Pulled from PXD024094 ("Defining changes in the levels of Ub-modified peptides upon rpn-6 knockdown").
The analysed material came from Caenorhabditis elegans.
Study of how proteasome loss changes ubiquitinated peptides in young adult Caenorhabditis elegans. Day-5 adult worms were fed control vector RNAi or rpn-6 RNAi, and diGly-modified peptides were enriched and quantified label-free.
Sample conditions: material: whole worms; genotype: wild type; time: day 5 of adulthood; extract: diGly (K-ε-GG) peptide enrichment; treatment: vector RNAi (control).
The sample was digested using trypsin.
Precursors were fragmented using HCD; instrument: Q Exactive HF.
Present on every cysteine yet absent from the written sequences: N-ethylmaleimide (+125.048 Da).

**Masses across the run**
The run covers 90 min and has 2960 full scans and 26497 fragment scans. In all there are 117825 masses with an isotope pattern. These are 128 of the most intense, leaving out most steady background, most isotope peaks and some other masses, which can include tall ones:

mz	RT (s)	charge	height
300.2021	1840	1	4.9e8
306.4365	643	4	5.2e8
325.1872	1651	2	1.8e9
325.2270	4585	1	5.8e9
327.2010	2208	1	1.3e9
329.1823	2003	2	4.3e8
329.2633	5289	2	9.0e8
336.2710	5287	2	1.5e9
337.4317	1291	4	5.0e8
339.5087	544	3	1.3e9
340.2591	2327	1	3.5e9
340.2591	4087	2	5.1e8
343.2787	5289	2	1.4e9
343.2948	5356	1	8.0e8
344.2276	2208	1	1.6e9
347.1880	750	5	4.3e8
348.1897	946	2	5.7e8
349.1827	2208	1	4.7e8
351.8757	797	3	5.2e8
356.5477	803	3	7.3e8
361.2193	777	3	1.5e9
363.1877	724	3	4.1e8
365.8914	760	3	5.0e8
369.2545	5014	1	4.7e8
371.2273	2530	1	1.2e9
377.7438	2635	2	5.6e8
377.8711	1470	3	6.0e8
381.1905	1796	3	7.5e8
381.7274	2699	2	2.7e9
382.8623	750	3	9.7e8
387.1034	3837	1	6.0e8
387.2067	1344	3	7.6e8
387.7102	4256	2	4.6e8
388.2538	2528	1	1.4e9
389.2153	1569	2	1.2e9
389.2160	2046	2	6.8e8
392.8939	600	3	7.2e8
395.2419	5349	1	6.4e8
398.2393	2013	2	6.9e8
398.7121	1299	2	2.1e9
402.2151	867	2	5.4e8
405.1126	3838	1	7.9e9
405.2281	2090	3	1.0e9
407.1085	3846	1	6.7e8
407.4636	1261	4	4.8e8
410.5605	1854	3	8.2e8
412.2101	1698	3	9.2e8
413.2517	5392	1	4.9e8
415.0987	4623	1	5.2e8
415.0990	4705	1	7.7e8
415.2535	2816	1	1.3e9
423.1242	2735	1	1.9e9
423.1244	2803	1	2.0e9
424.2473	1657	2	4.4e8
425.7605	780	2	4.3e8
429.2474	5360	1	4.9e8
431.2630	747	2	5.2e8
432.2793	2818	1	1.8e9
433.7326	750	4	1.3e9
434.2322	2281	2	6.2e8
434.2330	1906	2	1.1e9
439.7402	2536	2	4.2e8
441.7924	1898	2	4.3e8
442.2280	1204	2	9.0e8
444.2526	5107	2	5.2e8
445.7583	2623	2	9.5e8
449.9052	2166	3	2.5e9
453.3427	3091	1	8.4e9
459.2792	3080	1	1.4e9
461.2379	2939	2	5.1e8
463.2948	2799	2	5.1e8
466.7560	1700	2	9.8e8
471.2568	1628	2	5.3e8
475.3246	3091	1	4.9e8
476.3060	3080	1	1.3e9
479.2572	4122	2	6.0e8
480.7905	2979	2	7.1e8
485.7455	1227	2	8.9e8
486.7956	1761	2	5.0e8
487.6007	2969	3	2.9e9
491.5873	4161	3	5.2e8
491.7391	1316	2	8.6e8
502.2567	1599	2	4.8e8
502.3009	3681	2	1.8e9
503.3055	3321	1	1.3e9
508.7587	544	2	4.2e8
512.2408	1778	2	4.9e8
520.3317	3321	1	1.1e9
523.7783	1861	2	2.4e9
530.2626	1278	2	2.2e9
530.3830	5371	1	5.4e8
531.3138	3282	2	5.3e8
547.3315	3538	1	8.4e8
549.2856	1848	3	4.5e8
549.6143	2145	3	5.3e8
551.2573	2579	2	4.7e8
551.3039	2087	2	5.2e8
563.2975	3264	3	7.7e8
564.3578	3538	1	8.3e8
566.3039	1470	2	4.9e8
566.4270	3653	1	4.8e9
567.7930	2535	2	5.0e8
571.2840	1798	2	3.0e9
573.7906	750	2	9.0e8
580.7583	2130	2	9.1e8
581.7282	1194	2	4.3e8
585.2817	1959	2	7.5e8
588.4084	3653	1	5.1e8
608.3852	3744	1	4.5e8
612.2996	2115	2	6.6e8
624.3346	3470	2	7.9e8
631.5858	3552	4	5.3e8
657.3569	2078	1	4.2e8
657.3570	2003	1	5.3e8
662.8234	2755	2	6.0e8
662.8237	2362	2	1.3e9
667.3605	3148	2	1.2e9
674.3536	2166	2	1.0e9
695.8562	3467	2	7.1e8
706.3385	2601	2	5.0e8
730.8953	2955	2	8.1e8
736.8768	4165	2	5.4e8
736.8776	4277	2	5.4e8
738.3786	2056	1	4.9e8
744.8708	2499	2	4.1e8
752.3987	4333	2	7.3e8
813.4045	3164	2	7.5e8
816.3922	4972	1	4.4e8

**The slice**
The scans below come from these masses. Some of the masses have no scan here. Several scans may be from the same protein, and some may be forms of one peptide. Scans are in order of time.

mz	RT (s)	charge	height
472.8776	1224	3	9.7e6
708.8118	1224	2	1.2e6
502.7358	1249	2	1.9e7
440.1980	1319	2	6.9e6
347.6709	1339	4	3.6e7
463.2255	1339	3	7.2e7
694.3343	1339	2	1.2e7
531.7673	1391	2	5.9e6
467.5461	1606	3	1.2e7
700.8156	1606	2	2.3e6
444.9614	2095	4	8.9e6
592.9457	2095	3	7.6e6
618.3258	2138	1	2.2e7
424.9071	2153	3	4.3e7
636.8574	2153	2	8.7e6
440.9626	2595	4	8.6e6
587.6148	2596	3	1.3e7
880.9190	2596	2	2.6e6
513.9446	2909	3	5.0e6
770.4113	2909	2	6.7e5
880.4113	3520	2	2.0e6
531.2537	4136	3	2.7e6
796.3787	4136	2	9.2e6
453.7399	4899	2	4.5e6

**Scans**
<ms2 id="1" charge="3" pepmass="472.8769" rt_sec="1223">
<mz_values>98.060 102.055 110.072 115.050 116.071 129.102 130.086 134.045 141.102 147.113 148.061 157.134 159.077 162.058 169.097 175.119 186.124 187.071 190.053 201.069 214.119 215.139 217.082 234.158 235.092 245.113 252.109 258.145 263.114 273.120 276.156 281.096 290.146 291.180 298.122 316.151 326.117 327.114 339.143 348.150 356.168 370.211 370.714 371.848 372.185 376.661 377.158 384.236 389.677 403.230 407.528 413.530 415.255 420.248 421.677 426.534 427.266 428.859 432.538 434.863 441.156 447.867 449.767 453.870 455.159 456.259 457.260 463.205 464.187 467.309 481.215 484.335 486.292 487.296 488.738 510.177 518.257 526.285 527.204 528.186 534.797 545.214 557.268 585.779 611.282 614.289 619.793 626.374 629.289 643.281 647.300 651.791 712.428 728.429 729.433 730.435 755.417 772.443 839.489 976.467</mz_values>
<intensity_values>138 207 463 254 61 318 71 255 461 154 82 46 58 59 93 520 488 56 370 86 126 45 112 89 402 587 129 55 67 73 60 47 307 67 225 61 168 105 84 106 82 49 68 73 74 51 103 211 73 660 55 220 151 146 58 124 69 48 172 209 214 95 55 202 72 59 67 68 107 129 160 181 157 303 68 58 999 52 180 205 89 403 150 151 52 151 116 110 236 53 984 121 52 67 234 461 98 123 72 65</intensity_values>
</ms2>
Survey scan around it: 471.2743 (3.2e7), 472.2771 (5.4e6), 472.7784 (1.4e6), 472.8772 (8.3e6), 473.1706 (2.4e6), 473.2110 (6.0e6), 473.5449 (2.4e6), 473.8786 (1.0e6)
Candidate sequences:
1. (ac)-M(ox)HNSK(gg)EDLDR 99%
Peak identities: 518.257 -> y4, 647.300 -> y5, 403.230 -> y3, 175.119 -> y1, 110.072 -> Imm-H, 190.053 -> b1, 290.146 -> y2, 629.289 -> y5-H2O, 441.156 -> b3, 102.055 -> Imm-E, 528.186 -> b4, 614.289 -> y9++, 464.187 -> b4-CH4SO, 327.114 -> b2, 377.158 -> b3-CH4SO, 339.143 -> HNS internal, 273.120 -> y2-NH3, 488.738 -> y7++, 263.114 -> b2-CH4SO, 976.467 -> y7, 162.058 -> a1, 510.177 -> b4-H2O, 376.661 -> b5-H2O++

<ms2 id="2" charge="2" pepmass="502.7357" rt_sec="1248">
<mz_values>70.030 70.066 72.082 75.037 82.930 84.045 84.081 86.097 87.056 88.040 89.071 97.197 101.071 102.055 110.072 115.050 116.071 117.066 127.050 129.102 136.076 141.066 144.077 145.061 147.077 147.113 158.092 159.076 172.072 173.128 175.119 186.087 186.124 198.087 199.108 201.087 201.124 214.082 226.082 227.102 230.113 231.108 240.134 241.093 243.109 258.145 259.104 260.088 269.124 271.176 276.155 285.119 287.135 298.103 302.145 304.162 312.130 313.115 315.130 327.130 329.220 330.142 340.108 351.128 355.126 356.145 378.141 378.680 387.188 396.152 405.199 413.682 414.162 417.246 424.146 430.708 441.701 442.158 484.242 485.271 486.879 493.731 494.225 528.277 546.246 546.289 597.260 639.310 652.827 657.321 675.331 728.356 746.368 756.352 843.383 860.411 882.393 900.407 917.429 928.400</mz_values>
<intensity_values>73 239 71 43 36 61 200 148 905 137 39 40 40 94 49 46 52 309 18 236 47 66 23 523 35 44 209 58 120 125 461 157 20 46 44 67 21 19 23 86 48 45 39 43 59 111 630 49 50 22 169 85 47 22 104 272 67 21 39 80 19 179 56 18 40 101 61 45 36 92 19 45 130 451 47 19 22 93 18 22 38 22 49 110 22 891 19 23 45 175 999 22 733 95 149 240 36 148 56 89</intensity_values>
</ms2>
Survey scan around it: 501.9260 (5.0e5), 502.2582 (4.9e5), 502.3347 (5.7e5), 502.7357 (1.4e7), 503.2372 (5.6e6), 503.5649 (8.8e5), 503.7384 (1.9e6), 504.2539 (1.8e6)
Candidate sequences:
1. SGNAEEIER 99%
Peak identities: 675.331 -> y5, 87.056 -> Imm-N, 546.289 -> y4, 746.368 -> y6, 259.104 -> b3, 145.061 -> b2, 175.119 -> y1, 417.246 -> y3, 117.066 -> a2, 304.162 -> y2, 860.411 -> y7, 158.092 -> y1-NH3, 330.142 -> b4, 657.321 -> y5-H2O, 186.087 -> NA internal, 843.383 -> y7-NH3, 86.097 -> Imm-L/I, 900.407 -> y8-NH3, 172.072 -> GN internal, 528.277 -> y4-H2O, 302.145 -> a4, 102.055 -> Imm-E, 442.158 -> b5-NH3, 312.130 -> b4-H2O, 201.087 -> AE internal, 84.045 -> Imm-E-H2O, 243.109 -> GNA internal, 917.429 -> y8, 494.225 -> parent-NH3++, 287.135 -> y2-NH3, 231.108 -> a3, 241.093 -> b3-H2O, 315.130 -> NAE internal, 144.077 -> GN-CO internal, 728.356 -> y6-H2O, 493.731 -> parent-H2O++, 313.115 -> b4-NH3, 430.708 -> y7++, 127.050 -> b2-H2O

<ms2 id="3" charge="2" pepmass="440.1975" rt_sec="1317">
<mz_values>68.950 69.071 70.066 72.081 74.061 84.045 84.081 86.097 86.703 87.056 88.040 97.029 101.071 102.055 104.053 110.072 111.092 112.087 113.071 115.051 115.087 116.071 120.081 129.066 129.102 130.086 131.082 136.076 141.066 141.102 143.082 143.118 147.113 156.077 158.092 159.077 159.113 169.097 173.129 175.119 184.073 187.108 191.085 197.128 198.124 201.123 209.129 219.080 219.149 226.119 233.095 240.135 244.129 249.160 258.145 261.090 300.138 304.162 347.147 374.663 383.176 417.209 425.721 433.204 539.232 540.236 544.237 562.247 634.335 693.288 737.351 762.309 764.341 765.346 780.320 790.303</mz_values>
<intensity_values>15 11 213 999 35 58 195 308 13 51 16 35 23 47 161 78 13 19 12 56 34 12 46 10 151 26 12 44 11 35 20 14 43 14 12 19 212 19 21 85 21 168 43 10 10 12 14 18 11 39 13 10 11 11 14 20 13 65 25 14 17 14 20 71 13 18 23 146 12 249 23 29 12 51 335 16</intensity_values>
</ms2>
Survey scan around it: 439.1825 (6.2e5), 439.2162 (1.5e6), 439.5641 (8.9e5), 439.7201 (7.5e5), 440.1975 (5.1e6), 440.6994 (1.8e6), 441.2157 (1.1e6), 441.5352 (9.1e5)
Candidate sequences:
1. VSMEEER 99%
Peak identities: 72.081 -> Imm-V, 780.320 -> y6, 693.288 -> y5, 159.113 -> a2, 187.108 -> b2, 104.053 -> Imm-M, 562.247 -> y4, 175.119 -> y1, 433.204 -> y3, 304.162 -> y2, 84.045 -> Imm-E-H2O, 102.055 -> Imm-E, 191.085 -> SM-CO internal, 762.309 -> y6-H2O, 347.147 -> y5++, 544.237 -> y4-H2O, 261.090 -> ME internal, 169.097 -> b2-H2O, 112.087 -> Imm-R-NH3, 219.080 -> SM internal, 300.138 -> b3-H2O, 233.095 -> ME-CO internal, 158.092 -> y1-NH3

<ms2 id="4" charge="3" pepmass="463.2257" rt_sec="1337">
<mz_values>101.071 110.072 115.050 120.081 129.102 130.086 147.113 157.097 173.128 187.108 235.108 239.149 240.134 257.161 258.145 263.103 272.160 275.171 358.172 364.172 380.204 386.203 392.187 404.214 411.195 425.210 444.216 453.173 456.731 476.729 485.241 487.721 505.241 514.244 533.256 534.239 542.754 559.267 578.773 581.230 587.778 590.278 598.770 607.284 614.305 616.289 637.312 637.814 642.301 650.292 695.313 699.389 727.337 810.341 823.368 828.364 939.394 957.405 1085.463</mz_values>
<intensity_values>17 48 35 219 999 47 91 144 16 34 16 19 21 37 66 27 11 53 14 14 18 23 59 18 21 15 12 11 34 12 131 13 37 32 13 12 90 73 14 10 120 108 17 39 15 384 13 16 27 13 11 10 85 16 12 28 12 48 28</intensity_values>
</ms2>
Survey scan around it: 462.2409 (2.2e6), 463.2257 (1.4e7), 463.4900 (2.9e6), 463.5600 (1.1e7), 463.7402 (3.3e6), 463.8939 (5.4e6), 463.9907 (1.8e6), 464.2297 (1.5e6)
Candidate sequences:
1. GVFDK(gg)HGEEQK 99%
Peak identities: 129.102 -> a2, 616.289 -> y9++, 120.081 -> Imm-F, 157.097 -> b2, 485.241 -> y7++, 590.278 -> y5, 147.113 -> y1, 542.754 -> y8++, 727.337 -> y6, 258.145 -> y2-NH3, 275.171 -> y2, 110.072 -> Imm-H, 130.086 -> y1-NH3, 607.284 -> y9-H2O++, 257.161 -> y2-H2O, 505.241 -> FDK(gg) internal, 642.301 -> FDK(gg)H internal, 263.103 -> FD internal, 386.203 -> y3-H2O, 411.195 -> y9+++, 404.214 -> y3, 380.204 -> K(gg)H internal, 101.071 -> Imm-Q, 235.108 -> FD-CO internal, 358.172 -> DK(gg) internal, 364.172 -> y6++, 533.256 -> y4, 476.729 -> y7-NH3++, 534.239 -> y8-NH3++, 444.216 -> y10+++, 453.173 -> HGEE internal

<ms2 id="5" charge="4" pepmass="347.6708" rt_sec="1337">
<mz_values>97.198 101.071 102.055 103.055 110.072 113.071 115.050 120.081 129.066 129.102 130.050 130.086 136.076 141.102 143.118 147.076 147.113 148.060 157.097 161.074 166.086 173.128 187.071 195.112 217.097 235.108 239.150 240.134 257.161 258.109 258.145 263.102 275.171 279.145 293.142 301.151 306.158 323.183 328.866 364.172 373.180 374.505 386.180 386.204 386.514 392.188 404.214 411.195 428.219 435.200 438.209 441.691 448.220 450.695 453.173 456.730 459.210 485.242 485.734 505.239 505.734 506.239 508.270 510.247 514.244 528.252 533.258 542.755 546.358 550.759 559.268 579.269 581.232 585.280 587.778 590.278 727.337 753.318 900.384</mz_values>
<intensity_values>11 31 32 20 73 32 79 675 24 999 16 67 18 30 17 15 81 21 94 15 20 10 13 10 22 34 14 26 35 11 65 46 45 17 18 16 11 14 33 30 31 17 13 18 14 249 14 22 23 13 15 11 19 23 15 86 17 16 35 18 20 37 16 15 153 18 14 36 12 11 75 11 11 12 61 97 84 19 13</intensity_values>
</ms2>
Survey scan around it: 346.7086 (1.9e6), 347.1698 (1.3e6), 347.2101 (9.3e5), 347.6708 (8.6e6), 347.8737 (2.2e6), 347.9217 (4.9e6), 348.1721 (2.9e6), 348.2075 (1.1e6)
The same neutral mass as scan 4, at another charge and at about the same time. The peaks in common include that scan's y3, y4, y5, y6, y6++, y7++, y8++ and y9+++.
Candidate sequences:
1. GVFDK(gg)HGEEQK 99%
Peak identities: 129.102 -> a2, 120.081 -> Imm-F, 590.278 -> y5, 157.097 -> b2, 727.337 -> y6, 147.113 -> y1, 110.072 -> Imm-H, 130.086 -> y1-NH3, 258.145 -> y2-NH3, 263.102 -> FD internal, 275.171 -> y2, 542.755 -> y8++, 257.161 -> y2-H2O, 235.108 -> FD-CO internal, 102.055 -> Imm-E, 101.071 -> Imm-Q, 364.172 -> y6++, 411.195 -> y9+++, 386.204 -> y3-H2O, 505.239 -> FDK(gg) internal, 485.242 -> y7++, 453.173 -> HGEE internal, 404.214 -> y3, 533.258 -> y4, 187.071 -> GE internal, 258.109 -> EQ internal

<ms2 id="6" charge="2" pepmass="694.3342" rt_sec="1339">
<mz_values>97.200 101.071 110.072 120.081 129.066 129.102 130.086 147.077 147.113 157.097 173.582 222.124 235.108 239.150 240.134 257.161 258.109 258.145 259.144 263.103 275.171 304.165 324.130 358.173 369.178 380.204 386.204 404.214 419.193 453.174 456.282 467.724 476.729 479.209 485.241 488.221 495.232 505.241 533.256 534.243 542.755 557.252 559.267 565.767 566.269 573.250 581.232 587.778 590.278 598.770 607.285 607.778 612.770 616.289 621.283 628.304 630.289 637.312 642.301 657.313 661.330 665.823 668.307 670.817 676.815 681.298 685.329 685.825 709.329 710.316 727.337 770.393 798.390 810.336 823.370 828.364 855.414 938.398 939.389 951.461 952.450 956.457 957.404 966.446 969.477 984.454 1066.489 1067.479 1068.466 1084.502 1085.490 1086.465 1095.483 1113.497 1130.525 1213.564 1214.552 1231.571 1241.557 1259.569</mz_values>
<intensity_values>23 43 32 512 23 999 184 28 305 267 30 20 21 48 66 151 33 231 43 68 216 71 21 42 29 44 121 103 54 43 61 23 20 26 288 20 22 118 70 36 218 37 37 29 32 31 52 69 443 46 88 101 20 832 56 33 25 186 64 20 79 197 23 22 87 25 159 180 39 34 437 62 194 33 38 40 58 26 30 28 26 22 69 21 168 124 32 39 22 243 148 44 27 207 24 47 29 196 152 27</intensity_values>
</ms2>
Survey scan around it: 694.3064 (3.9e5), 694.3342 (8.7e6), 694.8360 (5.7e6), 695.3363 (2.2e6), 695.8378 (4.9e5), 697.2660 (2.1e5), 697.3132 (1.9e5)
Same neutral mass as scan 5, in a different charge state and at about the same time. The peaks in common include that scan's y1, y2, y3, y4, y5, y6, y7++ and y8++.
Candidate sequences:
1. GVFDK(gg)HGEEQK 99%
Peak identities: 129.102 -> a2, 616.289 -> y9++, 120.081 -> Imm-F, 590.278 -> y5, 727.337 -> y6, 147.113 -> y1, 485.241 -> y7++, 157.097 -> b2, 1084.502 -> y8, 258.145 -> y2-NH3, 542.755 -> y8++, 275.171 -> y2, 1113.497 -> b9, 665.823 -> y10++, 1231.571 -> y9, 798.390 -> b6, 130.086 -> y1-NH3, 685.825 -> parent-NH3++, 969.477 -> y7, 685.329 -> parent-H2O++, 1241.557 -> b10, 257.161 -> y2-H2O, 984.454 -> b8, 386.204 -> y3-H2O, 505.241 -> FDK(gg) internal, 404.214 -> y3, 607.778 -> y9-NH3++, 607.285 -> y9-H2O++, 661.330 -> b5, 304.165 -> b3, 533.256 -> y4, 263.103 -> FD internal, 642.301 -> FDK(gg)H internal, 770.393 -> a6, 855.414 -> b7, 621.283 -> b10++, 419.193 -> b4, 1213.564 -> y9-H2O, 380.204 -> K(gg)H internal, 453.174 -> HGEE internal, 101.071 -> Imm-Q, 358.173 -> DK(gg) internal, 1067.479 -> y8-NH3, 709.329 -> y6-H2O, 557.252 -> b9++, 534.243 -> y8-NH3++, 710.316 -> y6-NH3, 258.109 -> EQ internal, 110.072 -> Imm-H, 1066.489 -> y8-H2O, 566.269 -> K(gg)HGE internal, 573.250 -> y5-NH3, 1214.552 -> y9-NH3, 951.461 -> y7-H2O, 1095.483 -> b9-H2O, 952.450 -> y7-NH3, 956.457 -> a8, 495.232 -> DK(gg)H internal, 966.446 -> b8-H2O, 235.108 -> FD-CO internal, 324.130 -> HGE internal, 476.729 -> y7-NH3++, 657.313 -> y10-NH3++, 612.770 -> b10-NH3++

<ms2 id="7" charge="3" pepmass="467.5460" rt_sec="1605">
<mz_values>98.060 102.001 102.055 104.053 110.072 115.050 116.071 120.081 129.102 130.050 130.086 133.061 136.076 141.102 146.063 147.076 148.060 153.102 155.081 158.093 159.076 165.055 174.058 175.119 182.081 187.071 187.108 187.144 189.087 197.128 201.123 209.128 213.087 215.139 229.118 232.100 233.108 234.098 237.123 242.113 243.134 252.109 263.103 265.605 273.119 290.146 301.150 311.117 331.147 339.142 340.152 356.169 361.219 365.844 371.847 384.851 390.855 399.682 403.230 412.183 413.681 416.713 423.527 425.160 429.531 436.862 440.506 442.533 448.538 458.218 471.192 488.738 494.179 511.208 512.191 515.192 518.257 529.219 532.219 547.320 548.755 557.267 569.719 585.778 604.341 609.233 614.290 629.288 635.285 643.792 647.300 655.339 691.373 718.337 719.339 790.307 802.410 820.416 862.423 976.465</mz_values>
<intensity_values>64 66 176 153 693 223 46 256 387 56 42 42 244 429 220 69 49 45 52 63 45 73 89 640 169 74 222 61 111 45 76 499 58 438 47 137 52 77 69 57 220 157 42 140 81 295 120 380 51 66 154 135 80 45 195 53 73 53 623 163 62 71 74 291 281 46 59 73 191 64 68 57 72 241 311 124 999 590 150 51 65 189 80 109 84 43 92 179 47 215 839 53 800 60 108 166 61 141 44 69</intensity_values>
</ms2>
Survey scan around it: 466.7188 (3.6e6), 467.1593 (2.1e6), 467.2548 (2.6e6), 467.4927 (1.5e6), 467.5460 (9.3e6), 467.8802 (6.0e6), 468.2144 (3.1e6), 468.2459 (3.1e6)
Compared with scan 1, this peptide measures about 15.99 Da lighter. The peaks in common include scan 1's y1, y2, y3, y4, y5, y7, y7++ and y9++. Moved by the same mass: that scan's b1 to 174.058, b2 to 311.117, b3 to 425.160, b4 to 512.191.
Candidate sequences:
1. (ac)-MHNSK(gg)EDLDR 99%
Peak identities: 518.257 -> y4, 647.300 -> y5, 110.072 -> Imm-H, 175.119 -> y1, 403.230 -> y3, 311.117 -> b2, 512.191 -> b4, 290.146 -> y2, 425.160 -> b3, 146.063 -> a1, 629.288 -> y5-H2O, 102.055 -> Imm-E, 104.053 -> Imm-M, 614.290 -> y9++, 174.058 -> b1, 273.119 -> y2-NH3, 494.179 -> b4-H2O, 976.465 -> y7, 339.142 -> HNS internal, 158.093 -> y1-NH3, 488.738 -> y7++

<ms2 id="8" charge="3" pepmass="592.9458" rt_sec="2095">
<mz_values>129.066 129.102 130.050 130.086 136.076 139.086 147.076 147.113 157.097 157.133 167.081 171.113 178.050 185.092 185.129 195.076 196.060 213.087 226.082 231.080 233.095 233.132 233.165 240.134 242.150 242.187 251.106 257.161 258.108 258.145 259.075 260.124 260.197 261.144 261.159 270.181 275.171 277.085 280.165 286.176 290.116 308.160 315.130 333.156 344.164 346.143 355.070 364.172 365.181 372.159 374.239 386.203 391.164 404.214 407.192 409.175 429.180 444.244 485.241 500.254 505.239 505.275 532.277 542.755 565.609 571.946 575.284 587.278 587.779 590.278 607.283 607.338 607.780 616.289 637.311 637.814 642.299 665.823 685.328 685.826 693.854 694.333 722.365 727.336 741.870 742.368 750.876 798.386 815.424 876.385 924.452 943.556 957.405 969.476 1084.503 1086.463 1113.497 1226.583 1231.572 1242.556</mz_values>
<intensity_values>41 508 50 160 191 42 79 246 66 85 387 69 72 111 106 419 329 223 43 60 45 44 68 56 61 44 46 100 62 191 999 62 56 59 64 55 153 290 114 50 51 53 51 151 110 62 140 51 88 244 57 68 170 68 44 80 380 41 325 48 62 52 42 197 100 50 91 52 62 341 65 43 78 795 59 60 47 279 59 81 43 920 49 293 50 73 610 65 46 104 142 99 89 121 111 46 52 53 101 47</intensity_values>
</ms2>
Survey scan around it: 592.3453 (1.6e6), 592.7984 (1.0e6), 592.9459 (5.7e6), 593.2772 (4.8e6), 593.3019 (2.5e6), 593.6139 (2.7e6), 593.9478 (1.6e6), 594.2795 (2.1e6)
Compared with scan 4, the neutral mass is about 389.16 Da heavier. Recurring here: that scan's y2, y3, y5, y6, y6++, y7++, y8++ and y9++.
Candidate sequences:
1. EM(ox)LGVFDK(gg)HGEEQK 99%
Peak identities: 259.075 -> b2-H2O, 694.333 -> y11++, 616.289 -> y9++, 750.876 -> y12++, 129.102 -> y1-H2O, 429.180 -> b4-H2O, 590.278 -> y5, 485.241 -> y7++, 727.336 -> y6, 277.085 -> b2, 665.823 -> y10++, 147.113 -> y1, 372.159 -> b3-H2O, 213.087 -> b2-CH4SO, 542.755 -> y8++, 258.145 -> y2-NH3, 130.086 -> y1-NH3, 275.171 -> y2, 969.476 -> y7, 1084.503 -> y8, 1231.572 -> y9, 257.161 -> y2-H2O, 685.826 -> y11-NH3++, 607.780 -> y9-NH3++, 742.368 -> y12-NH3++, 171.113 -> LG internal, 386.203 -> y3-H2O, 404.214 -> y3, 157.097 -> GV internal, 607.283 -> y9-H2O++, 258.108 -> EQ internal, 505.239 -> FDK(gg) internal, 685.328 -> y11-H2O++, 270.181 -> LGV internal, 364.172 -> y6++, 741.870 -> y12-H2O++, 642.299 -> FDK(gg)H internal

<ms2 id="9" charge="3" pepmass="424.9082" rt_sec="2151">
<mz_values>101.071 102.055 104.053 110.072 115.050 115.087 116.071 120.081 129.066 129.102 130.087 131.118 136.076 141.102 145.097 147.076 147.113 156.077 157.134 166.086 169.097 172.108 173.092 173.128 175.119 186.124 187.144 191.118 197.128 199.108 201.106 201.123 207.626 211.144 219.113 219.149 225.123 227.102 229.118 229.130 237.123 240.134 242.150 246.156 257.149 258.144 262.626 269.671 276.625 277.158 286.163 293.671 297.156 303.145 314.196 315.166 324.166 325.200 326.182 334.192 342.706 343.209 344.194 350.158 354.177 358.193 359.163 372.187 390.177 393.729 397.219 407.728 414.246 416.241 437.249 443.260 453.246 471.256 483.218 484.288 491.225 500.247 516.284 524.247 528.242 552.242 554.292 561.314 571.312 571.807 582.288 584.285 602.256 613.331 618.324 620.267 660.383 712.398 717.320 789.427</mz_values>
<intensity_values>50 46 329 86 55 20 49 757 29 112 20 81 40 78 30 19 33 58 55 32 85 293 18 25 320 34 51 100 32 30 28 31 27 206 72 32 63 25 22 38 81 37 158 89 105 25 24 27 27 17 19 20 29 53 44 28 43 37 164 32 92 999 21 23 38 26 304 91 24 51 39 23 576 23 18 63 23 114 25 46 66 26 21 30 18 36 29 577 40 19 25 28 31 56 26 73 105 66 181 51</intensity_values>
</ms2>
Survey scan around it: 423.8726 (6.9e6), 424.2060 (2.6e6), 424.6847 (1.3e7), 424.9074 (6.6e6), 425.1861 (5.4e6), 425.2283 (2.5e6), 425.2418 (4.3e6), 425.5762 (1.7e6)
Candidate sequences:
1. IQK(gg)EVFAPAR 99%
Peak identities: 343.209 -> y3, 120.081 -> Imm-F, 561.314 -> y5, 414.246 -> y4, 175.119 -> y1, 172.108 -> y3++, 326.182 -> y3-NH3, 242.150 -> b2, 471.256 -> K(gg)EV internal, 660.383 -> y6, 191.118 -> FA-CO internal, 372.187 -> K(gg)E internal, 246.156 -> y2, 169.097 -> AP internal, 141.102 -> AP-CO internal, 219.113 -> FA internal, 712.398 -> b5, 225.123 -> b2-NH3, 613.331 -> b4, 789.427 -> y7, 101.071 -> Imm-Q, 102.055 -> Imm-E, 484.288 -> b3, 571.312 -> y9-H2O++, 397.219 -> y4-NH3, 354.177 -> K(gg)E-H2O internal, 229.130 -> y2-NH3, 240.134 -> APA internal, 325.200 -> y3-H2O, 201.123 -> EV-CO internal, 207.626 -> y4++, 618.324 -> K(gg)EVF internal, 500.247 -> QK(gg)E internal, 453.246 -> K(gg)EV-H2O internal, 229.118 -> EV internal, 344.194 -> K(gg)E-CO internal, 516.284 -> y8++, 571.807 -> y9-NH3++

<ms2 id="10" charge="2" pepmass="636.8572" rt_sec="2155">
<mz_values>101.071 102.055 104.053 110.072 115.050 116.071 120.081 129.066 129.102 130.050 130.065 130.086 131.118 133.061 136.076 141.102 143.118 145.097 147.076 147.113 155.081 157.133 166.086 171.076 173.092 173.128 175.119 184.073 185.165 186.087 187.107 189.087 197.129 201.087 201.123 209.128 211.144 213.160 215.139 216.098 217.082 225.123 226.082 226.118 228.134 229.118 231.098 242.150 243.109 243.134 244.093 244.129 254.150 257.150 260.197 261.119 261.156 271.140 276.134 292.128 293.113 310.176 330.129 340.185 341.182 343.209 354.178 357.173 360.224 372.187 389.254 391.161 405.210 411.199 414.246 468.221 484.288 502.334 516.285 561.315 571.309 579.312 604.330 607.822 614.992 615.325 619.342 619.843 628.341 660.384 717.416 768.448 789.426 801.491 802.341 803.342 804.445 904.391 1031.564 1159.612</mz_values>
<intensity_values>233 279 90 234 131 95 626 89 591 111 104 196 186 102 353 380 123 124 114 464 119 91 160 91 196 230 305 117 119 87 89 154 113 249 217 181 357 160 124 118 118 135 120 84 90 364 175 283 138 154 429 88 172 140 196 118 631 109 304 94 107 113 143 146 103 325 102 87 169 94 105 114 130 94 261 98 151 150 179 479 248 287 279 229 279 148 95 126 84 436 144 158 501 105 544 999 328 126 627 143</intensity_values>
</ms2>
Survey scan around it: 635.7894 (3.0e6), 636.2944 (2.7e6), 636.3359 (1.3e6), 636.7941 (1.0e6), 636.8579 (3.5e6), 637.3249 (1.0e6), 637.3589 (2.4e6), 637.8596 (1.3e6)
Same neutral mass as scan 9, in a different charge state and at about the same time. Shared peaks include that scan's b3, y1, y3, y4, y5, y6, y7 and y8++.
Candidate sequences:
1. IQK(gg)EVFAPAR 99%
Peak identities: 1031.564 -> y8, 120.081 -> Imm-F, 789.426 -> y7, 561.315 -> y5, 660.384 -> y6, 343.209 -> y3, 175.119 -> y1, 242.150 -> b2, 102.055 -> Imm-E, 414.246 -> y4, 571.309 -> y9-H2O++, 101.071 -> Imm-Q, 516.285 -> y8++, 484.288 -> b3, 1159.612 -> y9, 225.123 -> b2-NH3, 628.341 -> parent-NH3++

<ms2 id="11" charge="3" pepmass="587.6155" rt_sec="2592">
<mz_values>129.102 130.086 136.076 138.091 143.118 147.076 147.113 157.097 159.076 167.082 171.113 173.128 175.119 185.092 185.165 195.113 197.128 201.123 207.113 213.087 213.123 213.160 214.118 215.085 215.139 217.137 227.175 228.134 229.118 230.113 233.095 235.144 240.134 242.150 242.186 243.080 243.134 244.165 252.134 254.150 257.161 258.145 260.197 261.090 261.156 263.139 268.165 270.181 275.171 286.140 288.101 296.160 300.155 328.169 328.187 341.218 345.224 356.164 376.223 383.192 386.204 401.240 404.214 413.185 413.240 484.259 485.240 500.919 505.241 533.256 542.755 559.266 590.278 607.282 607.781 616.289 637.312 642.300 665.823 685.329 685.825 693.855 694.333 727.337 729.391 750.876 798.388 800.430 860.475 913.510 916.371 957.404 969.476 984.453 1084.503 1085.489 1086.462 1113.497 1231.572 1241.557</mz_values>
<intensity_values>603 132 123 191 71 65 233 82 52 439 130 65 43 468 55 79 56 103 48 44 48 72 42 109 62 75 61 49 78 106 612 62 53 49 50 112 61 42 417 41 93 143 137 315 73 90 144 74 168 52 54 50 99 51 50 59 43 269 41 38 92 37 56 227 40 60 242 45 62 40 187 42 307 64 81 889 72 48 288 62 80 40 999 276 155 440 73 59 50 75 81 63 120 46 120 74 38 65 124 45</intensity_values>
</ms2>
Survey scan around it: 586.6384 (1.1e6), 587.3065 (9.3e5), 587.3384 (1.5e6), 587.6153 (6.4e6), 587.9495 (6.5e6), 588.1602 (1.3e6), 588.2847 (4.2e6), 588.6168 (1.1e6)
Against scan 8, this peptide measures about 15.99 Da lighter. The peaks in common include that scan's y7++, y8, y8++, y9, y9++, y10++, y11++ and y12++. Moved by the same mass: that scan's b2 to 261.090.
Candidate sequences:
1. EMLGVFDK(gg)HGEEQK 99%
Peak identities: 694.333 -> y11++, 616.289 -> y9++, 233.095 -> a2, 129.102 -> y1-H2O, 750.876 -> y12++, 261.090 -> b2, 590.278 -> y5, 665.823 -> y10++, 727.337 -> y6, 356.164 -> b3-H2O, 485.240 -> y7++, 147.113 -> y1, 413.185 -> b4-H2O, 138.091 -> y2++, 542.755 -> y8++, 275.171 -> y2, 258.145 -> y2-NH3, 130.086 -> y1-NH3, 171.113 -> LG internal, 1231.572 -> y9, 969.476 -> y7, 1084.503 -> y8, 243.080 -> b2-H2O, 257.161 -> y2-H2O, 386.204 -> y3-H2O, 157.097 -> GV internal, 607.781 -> y9-NH3++, 685.825 -> y11-NH3++, 270.181 -> LGV internal, 143.118 -> LG-CO internal, 607.282 -> y9-H2O++, 505.241 -> FDK(gg) internal, 685.329 -> y11-H2O++, 404.214 -> y3, 642.300 -> FDK(gg)H internal, 500.919 -> y12+++, 533.256 -> y4

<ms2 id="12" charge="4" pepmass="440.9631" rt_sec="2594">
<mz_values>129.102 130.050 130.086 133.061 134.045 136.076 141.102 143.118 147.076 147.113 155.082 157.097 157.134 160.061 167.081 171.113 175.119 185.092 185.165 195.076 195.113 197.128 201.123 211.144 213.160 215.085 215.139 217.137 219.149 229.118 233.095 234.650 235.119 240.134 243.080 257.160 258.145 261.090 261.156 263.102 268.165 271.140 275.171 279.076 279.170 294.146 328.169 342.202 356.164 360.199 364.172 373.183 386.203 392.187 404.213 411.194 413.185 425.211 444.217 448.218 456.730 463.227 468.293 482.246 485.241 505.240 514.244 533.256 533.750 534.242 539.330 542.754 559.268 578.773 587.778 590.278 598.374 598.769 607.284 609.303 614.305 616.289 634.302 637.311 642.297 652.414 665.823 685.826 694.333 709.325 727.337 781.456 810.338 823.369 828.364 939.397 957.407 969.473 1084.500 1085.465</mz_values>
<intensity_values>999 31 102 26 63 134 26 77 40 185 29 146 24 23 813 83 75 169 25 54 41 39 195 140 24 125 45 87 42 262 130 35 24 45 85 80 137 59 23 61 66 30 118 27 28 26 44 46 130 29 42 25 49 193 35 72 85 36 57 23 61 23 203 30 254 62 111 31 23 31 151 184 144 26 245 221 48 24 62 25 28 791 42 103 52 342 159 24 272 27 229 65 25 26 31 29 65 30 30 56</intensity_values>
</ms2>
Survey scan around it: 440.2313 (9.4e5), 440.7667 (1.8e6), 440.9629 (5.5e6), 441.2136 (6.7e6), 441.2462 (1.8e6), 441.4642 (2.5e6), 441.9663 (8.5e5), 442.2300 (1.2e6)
The same neutral mass as scan 11, at another charge and at about the same time. Shared peaks include that scan's y6, y7, y7++, y8, y8++, y9++, y10++ and y11++.
Candidate sequences:
1. EMLGVFDK(gg)HGEEQK 99%
Peak identities: 129.102 -> y1-H2O, 616.289 -> y9++, 694.333 -> y11++, 485.241 -> y7++, 727.337 -> y6, 590.278 -> y5, 147.113 -> y1, 542.754 -> y8++, 665.823 -> y10++, 258.145 -> y2-NH3, 233.095 -> a2, 356.164 -> b3-H2O, 275.171 -> y2, 130.086 -> y1-NH3, 243.080 -> b2-H2O, 413.185 -> b4-H2O, 257.160 -> y2-H2O, 411.194 -> y9+++, 505.240 -> FDK(gg) internal, 607.284 -> y9-H2O++, 261.090 -> b2, 444.217 -> y10+++, 642.297 -> FDK(gg)H internal, 386.203 -> y3-H2O, 364.172 -> y6++, 404.213 -> y3, 534.242 -> y8-NH3++, 533.256 -> y4, 969.473 -> y7, 1084.500 -> y8, 709.325 -> y6-H2O, 685.826 -> y11-NH3++, 463.227 -> y11+++, 533.750 -> y8-H2O++

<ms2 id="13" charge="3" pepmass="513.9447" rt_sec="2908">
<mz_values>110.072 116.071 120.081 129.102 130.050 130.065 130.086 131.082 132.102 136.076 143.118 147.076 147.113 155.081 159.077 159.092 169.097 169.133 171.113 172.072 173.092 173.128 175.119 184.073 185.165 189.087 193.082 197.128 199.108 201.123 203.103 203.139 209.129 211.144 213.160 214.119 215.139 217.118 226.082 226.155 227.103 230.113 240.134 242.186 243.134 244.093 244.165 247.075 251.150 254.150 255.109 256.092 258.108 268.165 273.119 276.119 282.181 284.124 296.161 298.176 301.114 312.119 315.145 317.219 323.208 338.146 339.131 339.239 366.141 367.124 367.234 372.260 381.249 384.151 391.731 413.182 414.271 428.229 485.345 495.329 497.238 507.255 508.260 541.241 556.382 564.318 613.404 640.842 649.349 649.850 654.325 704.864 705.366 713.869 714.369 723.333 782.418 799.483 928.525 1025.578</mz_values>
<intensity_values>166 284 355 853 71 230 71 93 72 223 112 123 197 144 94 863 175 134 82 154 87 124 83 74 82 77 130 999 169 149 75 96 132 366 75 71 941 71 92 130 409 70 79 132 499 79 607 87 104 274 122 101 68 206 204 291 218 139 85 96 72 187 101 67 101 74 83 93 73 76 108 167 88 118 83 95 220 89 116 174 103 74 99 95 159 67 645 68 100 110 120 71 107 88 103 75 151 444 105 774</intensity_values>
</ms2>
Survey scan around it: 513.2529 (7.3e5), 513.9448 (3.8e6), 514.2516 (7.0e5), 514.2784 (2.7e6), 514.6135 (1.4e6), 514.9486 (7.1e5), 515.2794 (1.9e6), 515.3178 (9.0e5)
Candidate sequences:
1. IENGTPEWGALKPK 99%
Peak identities: 215.139 -> a2, 159.092 -> Imm-W, 129.102 -> y1-H2O, 1025.578 -> y9, 613.404 -> y6, 244.165 -> y2, 243.134 -> b2, 799.483 -> y7, 273.119 -> NGT internal, 147.113 -> y1, 372.260 -> y3, 556.382 -> y5, 226.155 -> y2-H2O, 255.109 -> NGT-H2O internal, 654.325 -> PEWGAL internal, 485.345 -> y4, 649.850 -> y12++ isotope, 705.366 -> y13-H2O++ isotope, 928.525 -> y8, 497.238 -> b5-H2O, 714.369 -> y13++ isotope, 315.145 -> WGA internal, 649.349 -> y12++, 413.182 -> PEW internal, 541.241 -> PEWGA internal, 339.239 -> LKP internal, 428.229 -> WGAL internal, 713.869 -> y13++, 391.731 -> y7-NH3++, 723.333 -> b7-H2O, 301.114 -> ENG internal, 130.086 -> y1-NH3, 704.864 -> y13-H2O++, 640.842 -> y12-NH3++

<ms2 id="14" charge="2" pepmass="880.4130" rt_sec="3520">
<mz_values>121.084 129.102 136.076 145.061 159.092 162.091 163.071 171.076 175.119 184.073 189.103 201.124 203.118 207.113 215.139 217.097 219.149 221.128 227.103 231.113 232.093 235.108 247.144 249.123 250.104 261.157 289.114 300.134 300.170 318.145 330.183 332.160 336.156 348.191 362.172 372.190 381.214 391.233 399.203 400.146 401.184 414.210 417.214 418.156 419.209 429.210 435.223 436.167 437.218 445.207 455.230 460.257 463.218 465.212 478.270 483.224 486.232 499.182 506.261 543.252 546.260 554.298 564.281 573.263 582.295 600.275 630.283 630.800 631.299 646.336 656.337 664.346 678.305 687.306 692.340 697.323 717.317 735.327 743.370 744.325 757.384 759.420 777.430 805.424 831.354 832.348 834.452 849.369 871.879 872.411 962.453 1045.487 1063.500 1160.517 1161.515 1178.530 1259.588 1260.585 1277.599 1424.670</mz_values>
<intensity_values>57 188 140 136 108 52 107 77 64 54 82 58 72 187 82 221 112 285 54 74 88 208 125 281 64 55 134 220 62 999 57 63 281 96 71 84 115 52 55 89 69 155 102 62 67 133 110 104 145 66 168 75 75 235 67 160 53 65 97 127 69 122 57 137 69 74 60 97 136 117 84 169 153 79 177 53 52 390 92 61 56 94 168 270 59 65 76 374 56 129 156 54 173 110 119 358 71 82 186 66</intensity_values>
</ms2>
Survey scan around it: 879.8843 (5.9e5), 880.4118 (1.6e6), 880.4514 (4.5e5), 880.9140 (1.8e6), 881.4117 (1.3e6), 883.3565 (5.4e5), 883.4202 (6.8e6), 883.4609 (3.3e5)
Candidate sequences:
1. FSTFVDTLNGK(gg)EGSGS 99%
Peak identities: 318.145 -> b3-H2O, 735.327 -> y7, 849.369 -> y8, 1178.530 -> y11, 221.128 -> TF-CO internal, 249.123 -> TF internal, 336.156 -> b3, 465.212 -> b4-H2O, 217.097 -> b2-H2O, 235.108 -> b2, 207.113 -> a2, 1277.599 -> y12, 1063.500 -> y10, 455.230 -> a4, 483.224 -> b4, 962.453 -> y9, 414.210 -> NGK(gg) internal, 678.305 -> y6, 145.061 -> y2-H2O, 289.114 -> y4-H2O, 429.210 -> GK(gg)E internal, 543.252 -> NGK(gg)E internal, 247.144 -> FV internal, 554.298 -> a5, 1161.515 -> y11-H2O isotope, 219.149 -> FV-CO internal, 435.223 -> STFV internal, 1160.517 -> y11-H2O, 163.071 -> y2, 436.167 -> y5, 348.191 -> TFV internal, 232.093 -> y3-H2O, 372.190 -> K(gg)E internal, 1260.585 -> y12-H2O isotope, 215.139 -> TL internal, 463.218 -> TFVD internal, 231.113 -> TF-H2O internal, 1259.588 -> y12-H2O, 362.172 -> FVD internal, 582.295 -> b5, 1424.670 -> y13, 832.348 -> y8-NH3, 250.104 -> y3, 418.156 -> y5-H2O, 300.170 -> GK(gg) internal, 831.354 -> y8-H2O, 564.281 -> b5-H2O, 330.183 -> TFV-H2O internal, 1045.487 -> y10-H2O, 486.232 -> GK(gg)EG internal, 697.323 -> b6, 717.317 -> y7-H2O

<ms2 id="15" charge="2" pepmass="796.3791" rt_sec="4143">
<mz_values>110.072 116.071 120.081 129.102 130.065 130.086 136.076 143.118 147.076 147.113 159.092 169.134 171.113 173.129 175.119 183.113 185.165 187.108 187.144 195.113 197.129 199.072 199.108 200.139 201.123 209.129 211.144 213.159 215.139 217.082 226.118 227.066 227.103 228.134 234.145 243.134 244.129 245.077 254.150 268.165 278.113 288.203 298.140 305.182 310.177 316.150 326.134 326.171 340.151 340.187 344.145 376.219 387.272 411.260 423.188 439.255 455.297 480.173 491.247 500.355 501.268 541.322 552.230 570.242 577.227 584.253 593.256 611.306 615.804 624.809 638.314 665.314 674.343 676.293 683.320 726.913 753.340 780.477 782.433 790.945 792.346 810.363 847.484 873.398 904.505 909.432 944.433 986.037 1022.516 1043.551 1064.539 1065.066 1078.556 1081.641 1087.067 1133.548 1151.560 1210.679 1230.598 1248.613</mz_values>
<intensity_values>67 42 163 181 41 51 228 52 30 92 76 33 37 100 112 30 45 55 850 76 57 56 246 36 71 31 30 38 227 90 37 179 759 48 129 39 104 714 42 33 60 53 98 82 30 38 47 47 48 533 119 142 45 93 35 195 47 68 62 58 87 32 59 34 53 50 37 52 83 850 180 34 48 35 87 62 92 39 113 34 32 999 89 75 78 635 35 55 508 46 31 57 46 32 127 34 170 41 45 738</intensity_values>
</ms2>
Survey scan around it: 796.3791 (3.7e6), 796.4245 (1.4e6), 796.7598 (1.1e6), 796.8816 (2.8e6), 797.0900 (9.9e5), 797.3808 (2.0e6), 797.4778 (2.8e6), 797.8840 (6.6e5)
Candidate sequences:
1. EDVPELVGDFDAASK 99%
Peak identities: 810.363 -> y8, 624.809 -> y12++, 227.103 -> PE internal, 1248.613 -> y12, 245.077 -> b2, 909.432 -> y9, 340.187 -> PEL internal, 1022.516 -> y10, 199.108 -> PE-CO internal, 215.139 -> EL-CO internal, 439.255 -> VPEL internal, 129.102 -> y1-H2O, 638.314 -> y6, 227.066 -> b2-H2O, 1151.560 -> y11, 120.081 -> Imm-F, 376.219 -> y4, 234.145 -> y2, 344.145 -> b3, 753.340 -> y7, 147.113 -> y1, 217.082 -> a2, 683.320 -> b6, 615.804 -> y12-H2O++, 305.182 -> y3, 491.247 -> y5, 552.230 -> b5-H2O, 197.129 -> VP internal, 611.306 -> PELVGD internal, 130.086 -> y1-NH3, 674.343 -> y13++, 326.134 -> b3-H2O, 326.171 -> VPE internal, 1230.598 -> y12-H2O, 185.165 -> LV-CO internal, 243.134 -> EL internal, 213.159 -> LV internal, 316.150 -> a3, 423.188 -> b4-H2O, 570.242 -> b5, 1133.548 -> y11-H2O, 665.314 -> b6-H2O, 169.134 -> VP-CO internal, 792.346 -> y8-H2O

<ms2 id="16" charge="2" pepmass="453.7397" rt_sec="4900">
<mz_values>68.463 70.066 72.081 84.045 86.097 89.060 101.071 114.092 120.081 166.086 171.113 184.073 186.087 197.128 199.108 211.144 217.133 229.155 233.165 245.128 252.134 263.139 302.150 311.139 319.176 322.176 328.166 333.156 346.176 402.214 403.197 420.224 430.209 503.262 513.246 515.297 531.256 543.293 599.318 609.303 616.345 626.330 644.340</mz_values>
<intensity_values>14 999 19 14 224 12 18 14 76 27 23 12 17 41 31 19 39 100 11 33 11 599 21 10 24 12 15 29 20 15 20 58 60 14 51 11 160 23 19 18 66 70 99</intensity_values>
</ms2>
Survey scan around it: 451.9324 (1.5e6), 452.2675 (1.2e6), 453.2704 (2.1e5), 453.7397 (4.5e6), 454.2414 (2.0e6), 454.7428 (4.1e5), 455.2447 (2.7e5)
Candidate sequences:
1. TPFGQLPF 99%
Peak identities: 70.066 -> Imm-P, 263.139 -> y2, 86.097 -> Imm-L/I, 531.256 -> b5, 644.340 -> b6, 120.081 -> Imm-F, 626.330 -> b6-H2O, 616.345 -> a6, 430.209 -> PFGQ internal, 513.246 -> b5-H2O, 245.128 -> y2-H2O, 199.108 -> b2, 333.156 -> FGQ internal, 166.086 -> y1, 543.293 -> PFGQL internal, 171.113 -> a2, 302.150 -> PFG internal, 403.197 -> b4, 346.176 -> b3, 211.144 -> LP internal, 101.071 -> Imm-Q, 186.087 -> GQ internal, 328.166 -> b3-H2O, 84.045 -> Imm-Q-NH3, 503.262 -> a5

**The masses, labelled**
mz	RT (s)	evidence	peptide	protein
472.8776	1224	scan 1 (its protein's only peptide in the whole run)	(ac)-M(ox)HNSK(gg)EDLDR	Uncharacterized protein (Q8MQH0) (rests on one peptide)
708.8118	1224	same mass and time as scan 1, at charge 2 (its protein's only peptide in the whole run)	(ac)-M(ox)HNSK(gg)EDLDR	Uncharacterized protein (Q8MQH0) (rests on one peptide)
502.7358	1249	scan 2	SGNAEEIER	gst-24
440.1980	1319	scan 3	VSMEEER	rpn-10
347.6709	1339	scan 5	GVFDK(gg)HGEEQK	gst-24
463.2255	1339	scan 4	GVFDK(gg)HGEEQK	gst-24
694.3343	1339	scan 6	GVFDK(gg)HGEEQK	gst-24
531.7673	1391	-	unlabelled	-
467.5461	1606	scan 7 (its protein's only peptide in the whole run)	(ac)-MHNSK(gg)EDLDR	Uncharacterized protein (Q8MQH0) (rests on one peptide)
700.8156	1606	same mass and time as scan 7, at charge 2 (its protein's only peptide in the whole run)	(ac)-MHNSK(gg)EDLDR	Uncharacterized protein (Q8MQH0) (rests on one peptide)
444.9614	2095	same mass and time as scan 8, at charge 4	EM(ox)LGVFDK(gg)HGEEQK	gst-24
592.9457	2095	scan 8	EM(ox)LGVFDK(gg)HGEEQK	gst-24
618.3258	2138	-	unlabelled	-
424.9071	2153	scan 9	IQK(gg)EVFAPAR	gst-24
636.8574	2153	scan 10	IQK(gg)EVFAPAR	gst-24
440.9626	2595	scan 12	EMLGVFDK(gg)HGEEQK	gst-24
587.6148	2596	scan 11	EMLGVFDK(gg)HGEEQK	gst-24
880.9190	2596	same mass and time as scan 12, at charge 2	EMLGVFDK(gg)HGEEQK	gst-24
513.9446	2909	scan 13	IENGTPEWGALKPK	gst-24
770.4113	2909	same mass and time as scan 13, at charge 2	IENGTPEWGALKPK	gst-24
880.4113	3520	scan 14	FSTFVDTLNGK(gg)EGSGS	rpn-10
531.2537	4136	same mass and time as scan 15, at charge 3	EDVPELVGDFDAASK	icd-1
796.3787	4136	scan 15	EDVPELVGDFDAASK	icd-1
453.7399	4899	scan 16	TPFGQLPF	gst-24

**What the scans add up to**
- Scans 2, 4, 5, 6, 8, 9, 10, 11, 12, 13 and 16: 6 peptides of glutathione transferase (gst-24, Q93694). These scans cover residues 34-55, 113-131 and 170-183 of its 209 residues.
- Scans 3 and 14: 2 peptides of 26S proteasome non-ATPase regulatory subunit 4 (rpn-10, O61742). These scans cover residues 155-170 and 227-233 of its 346 residues.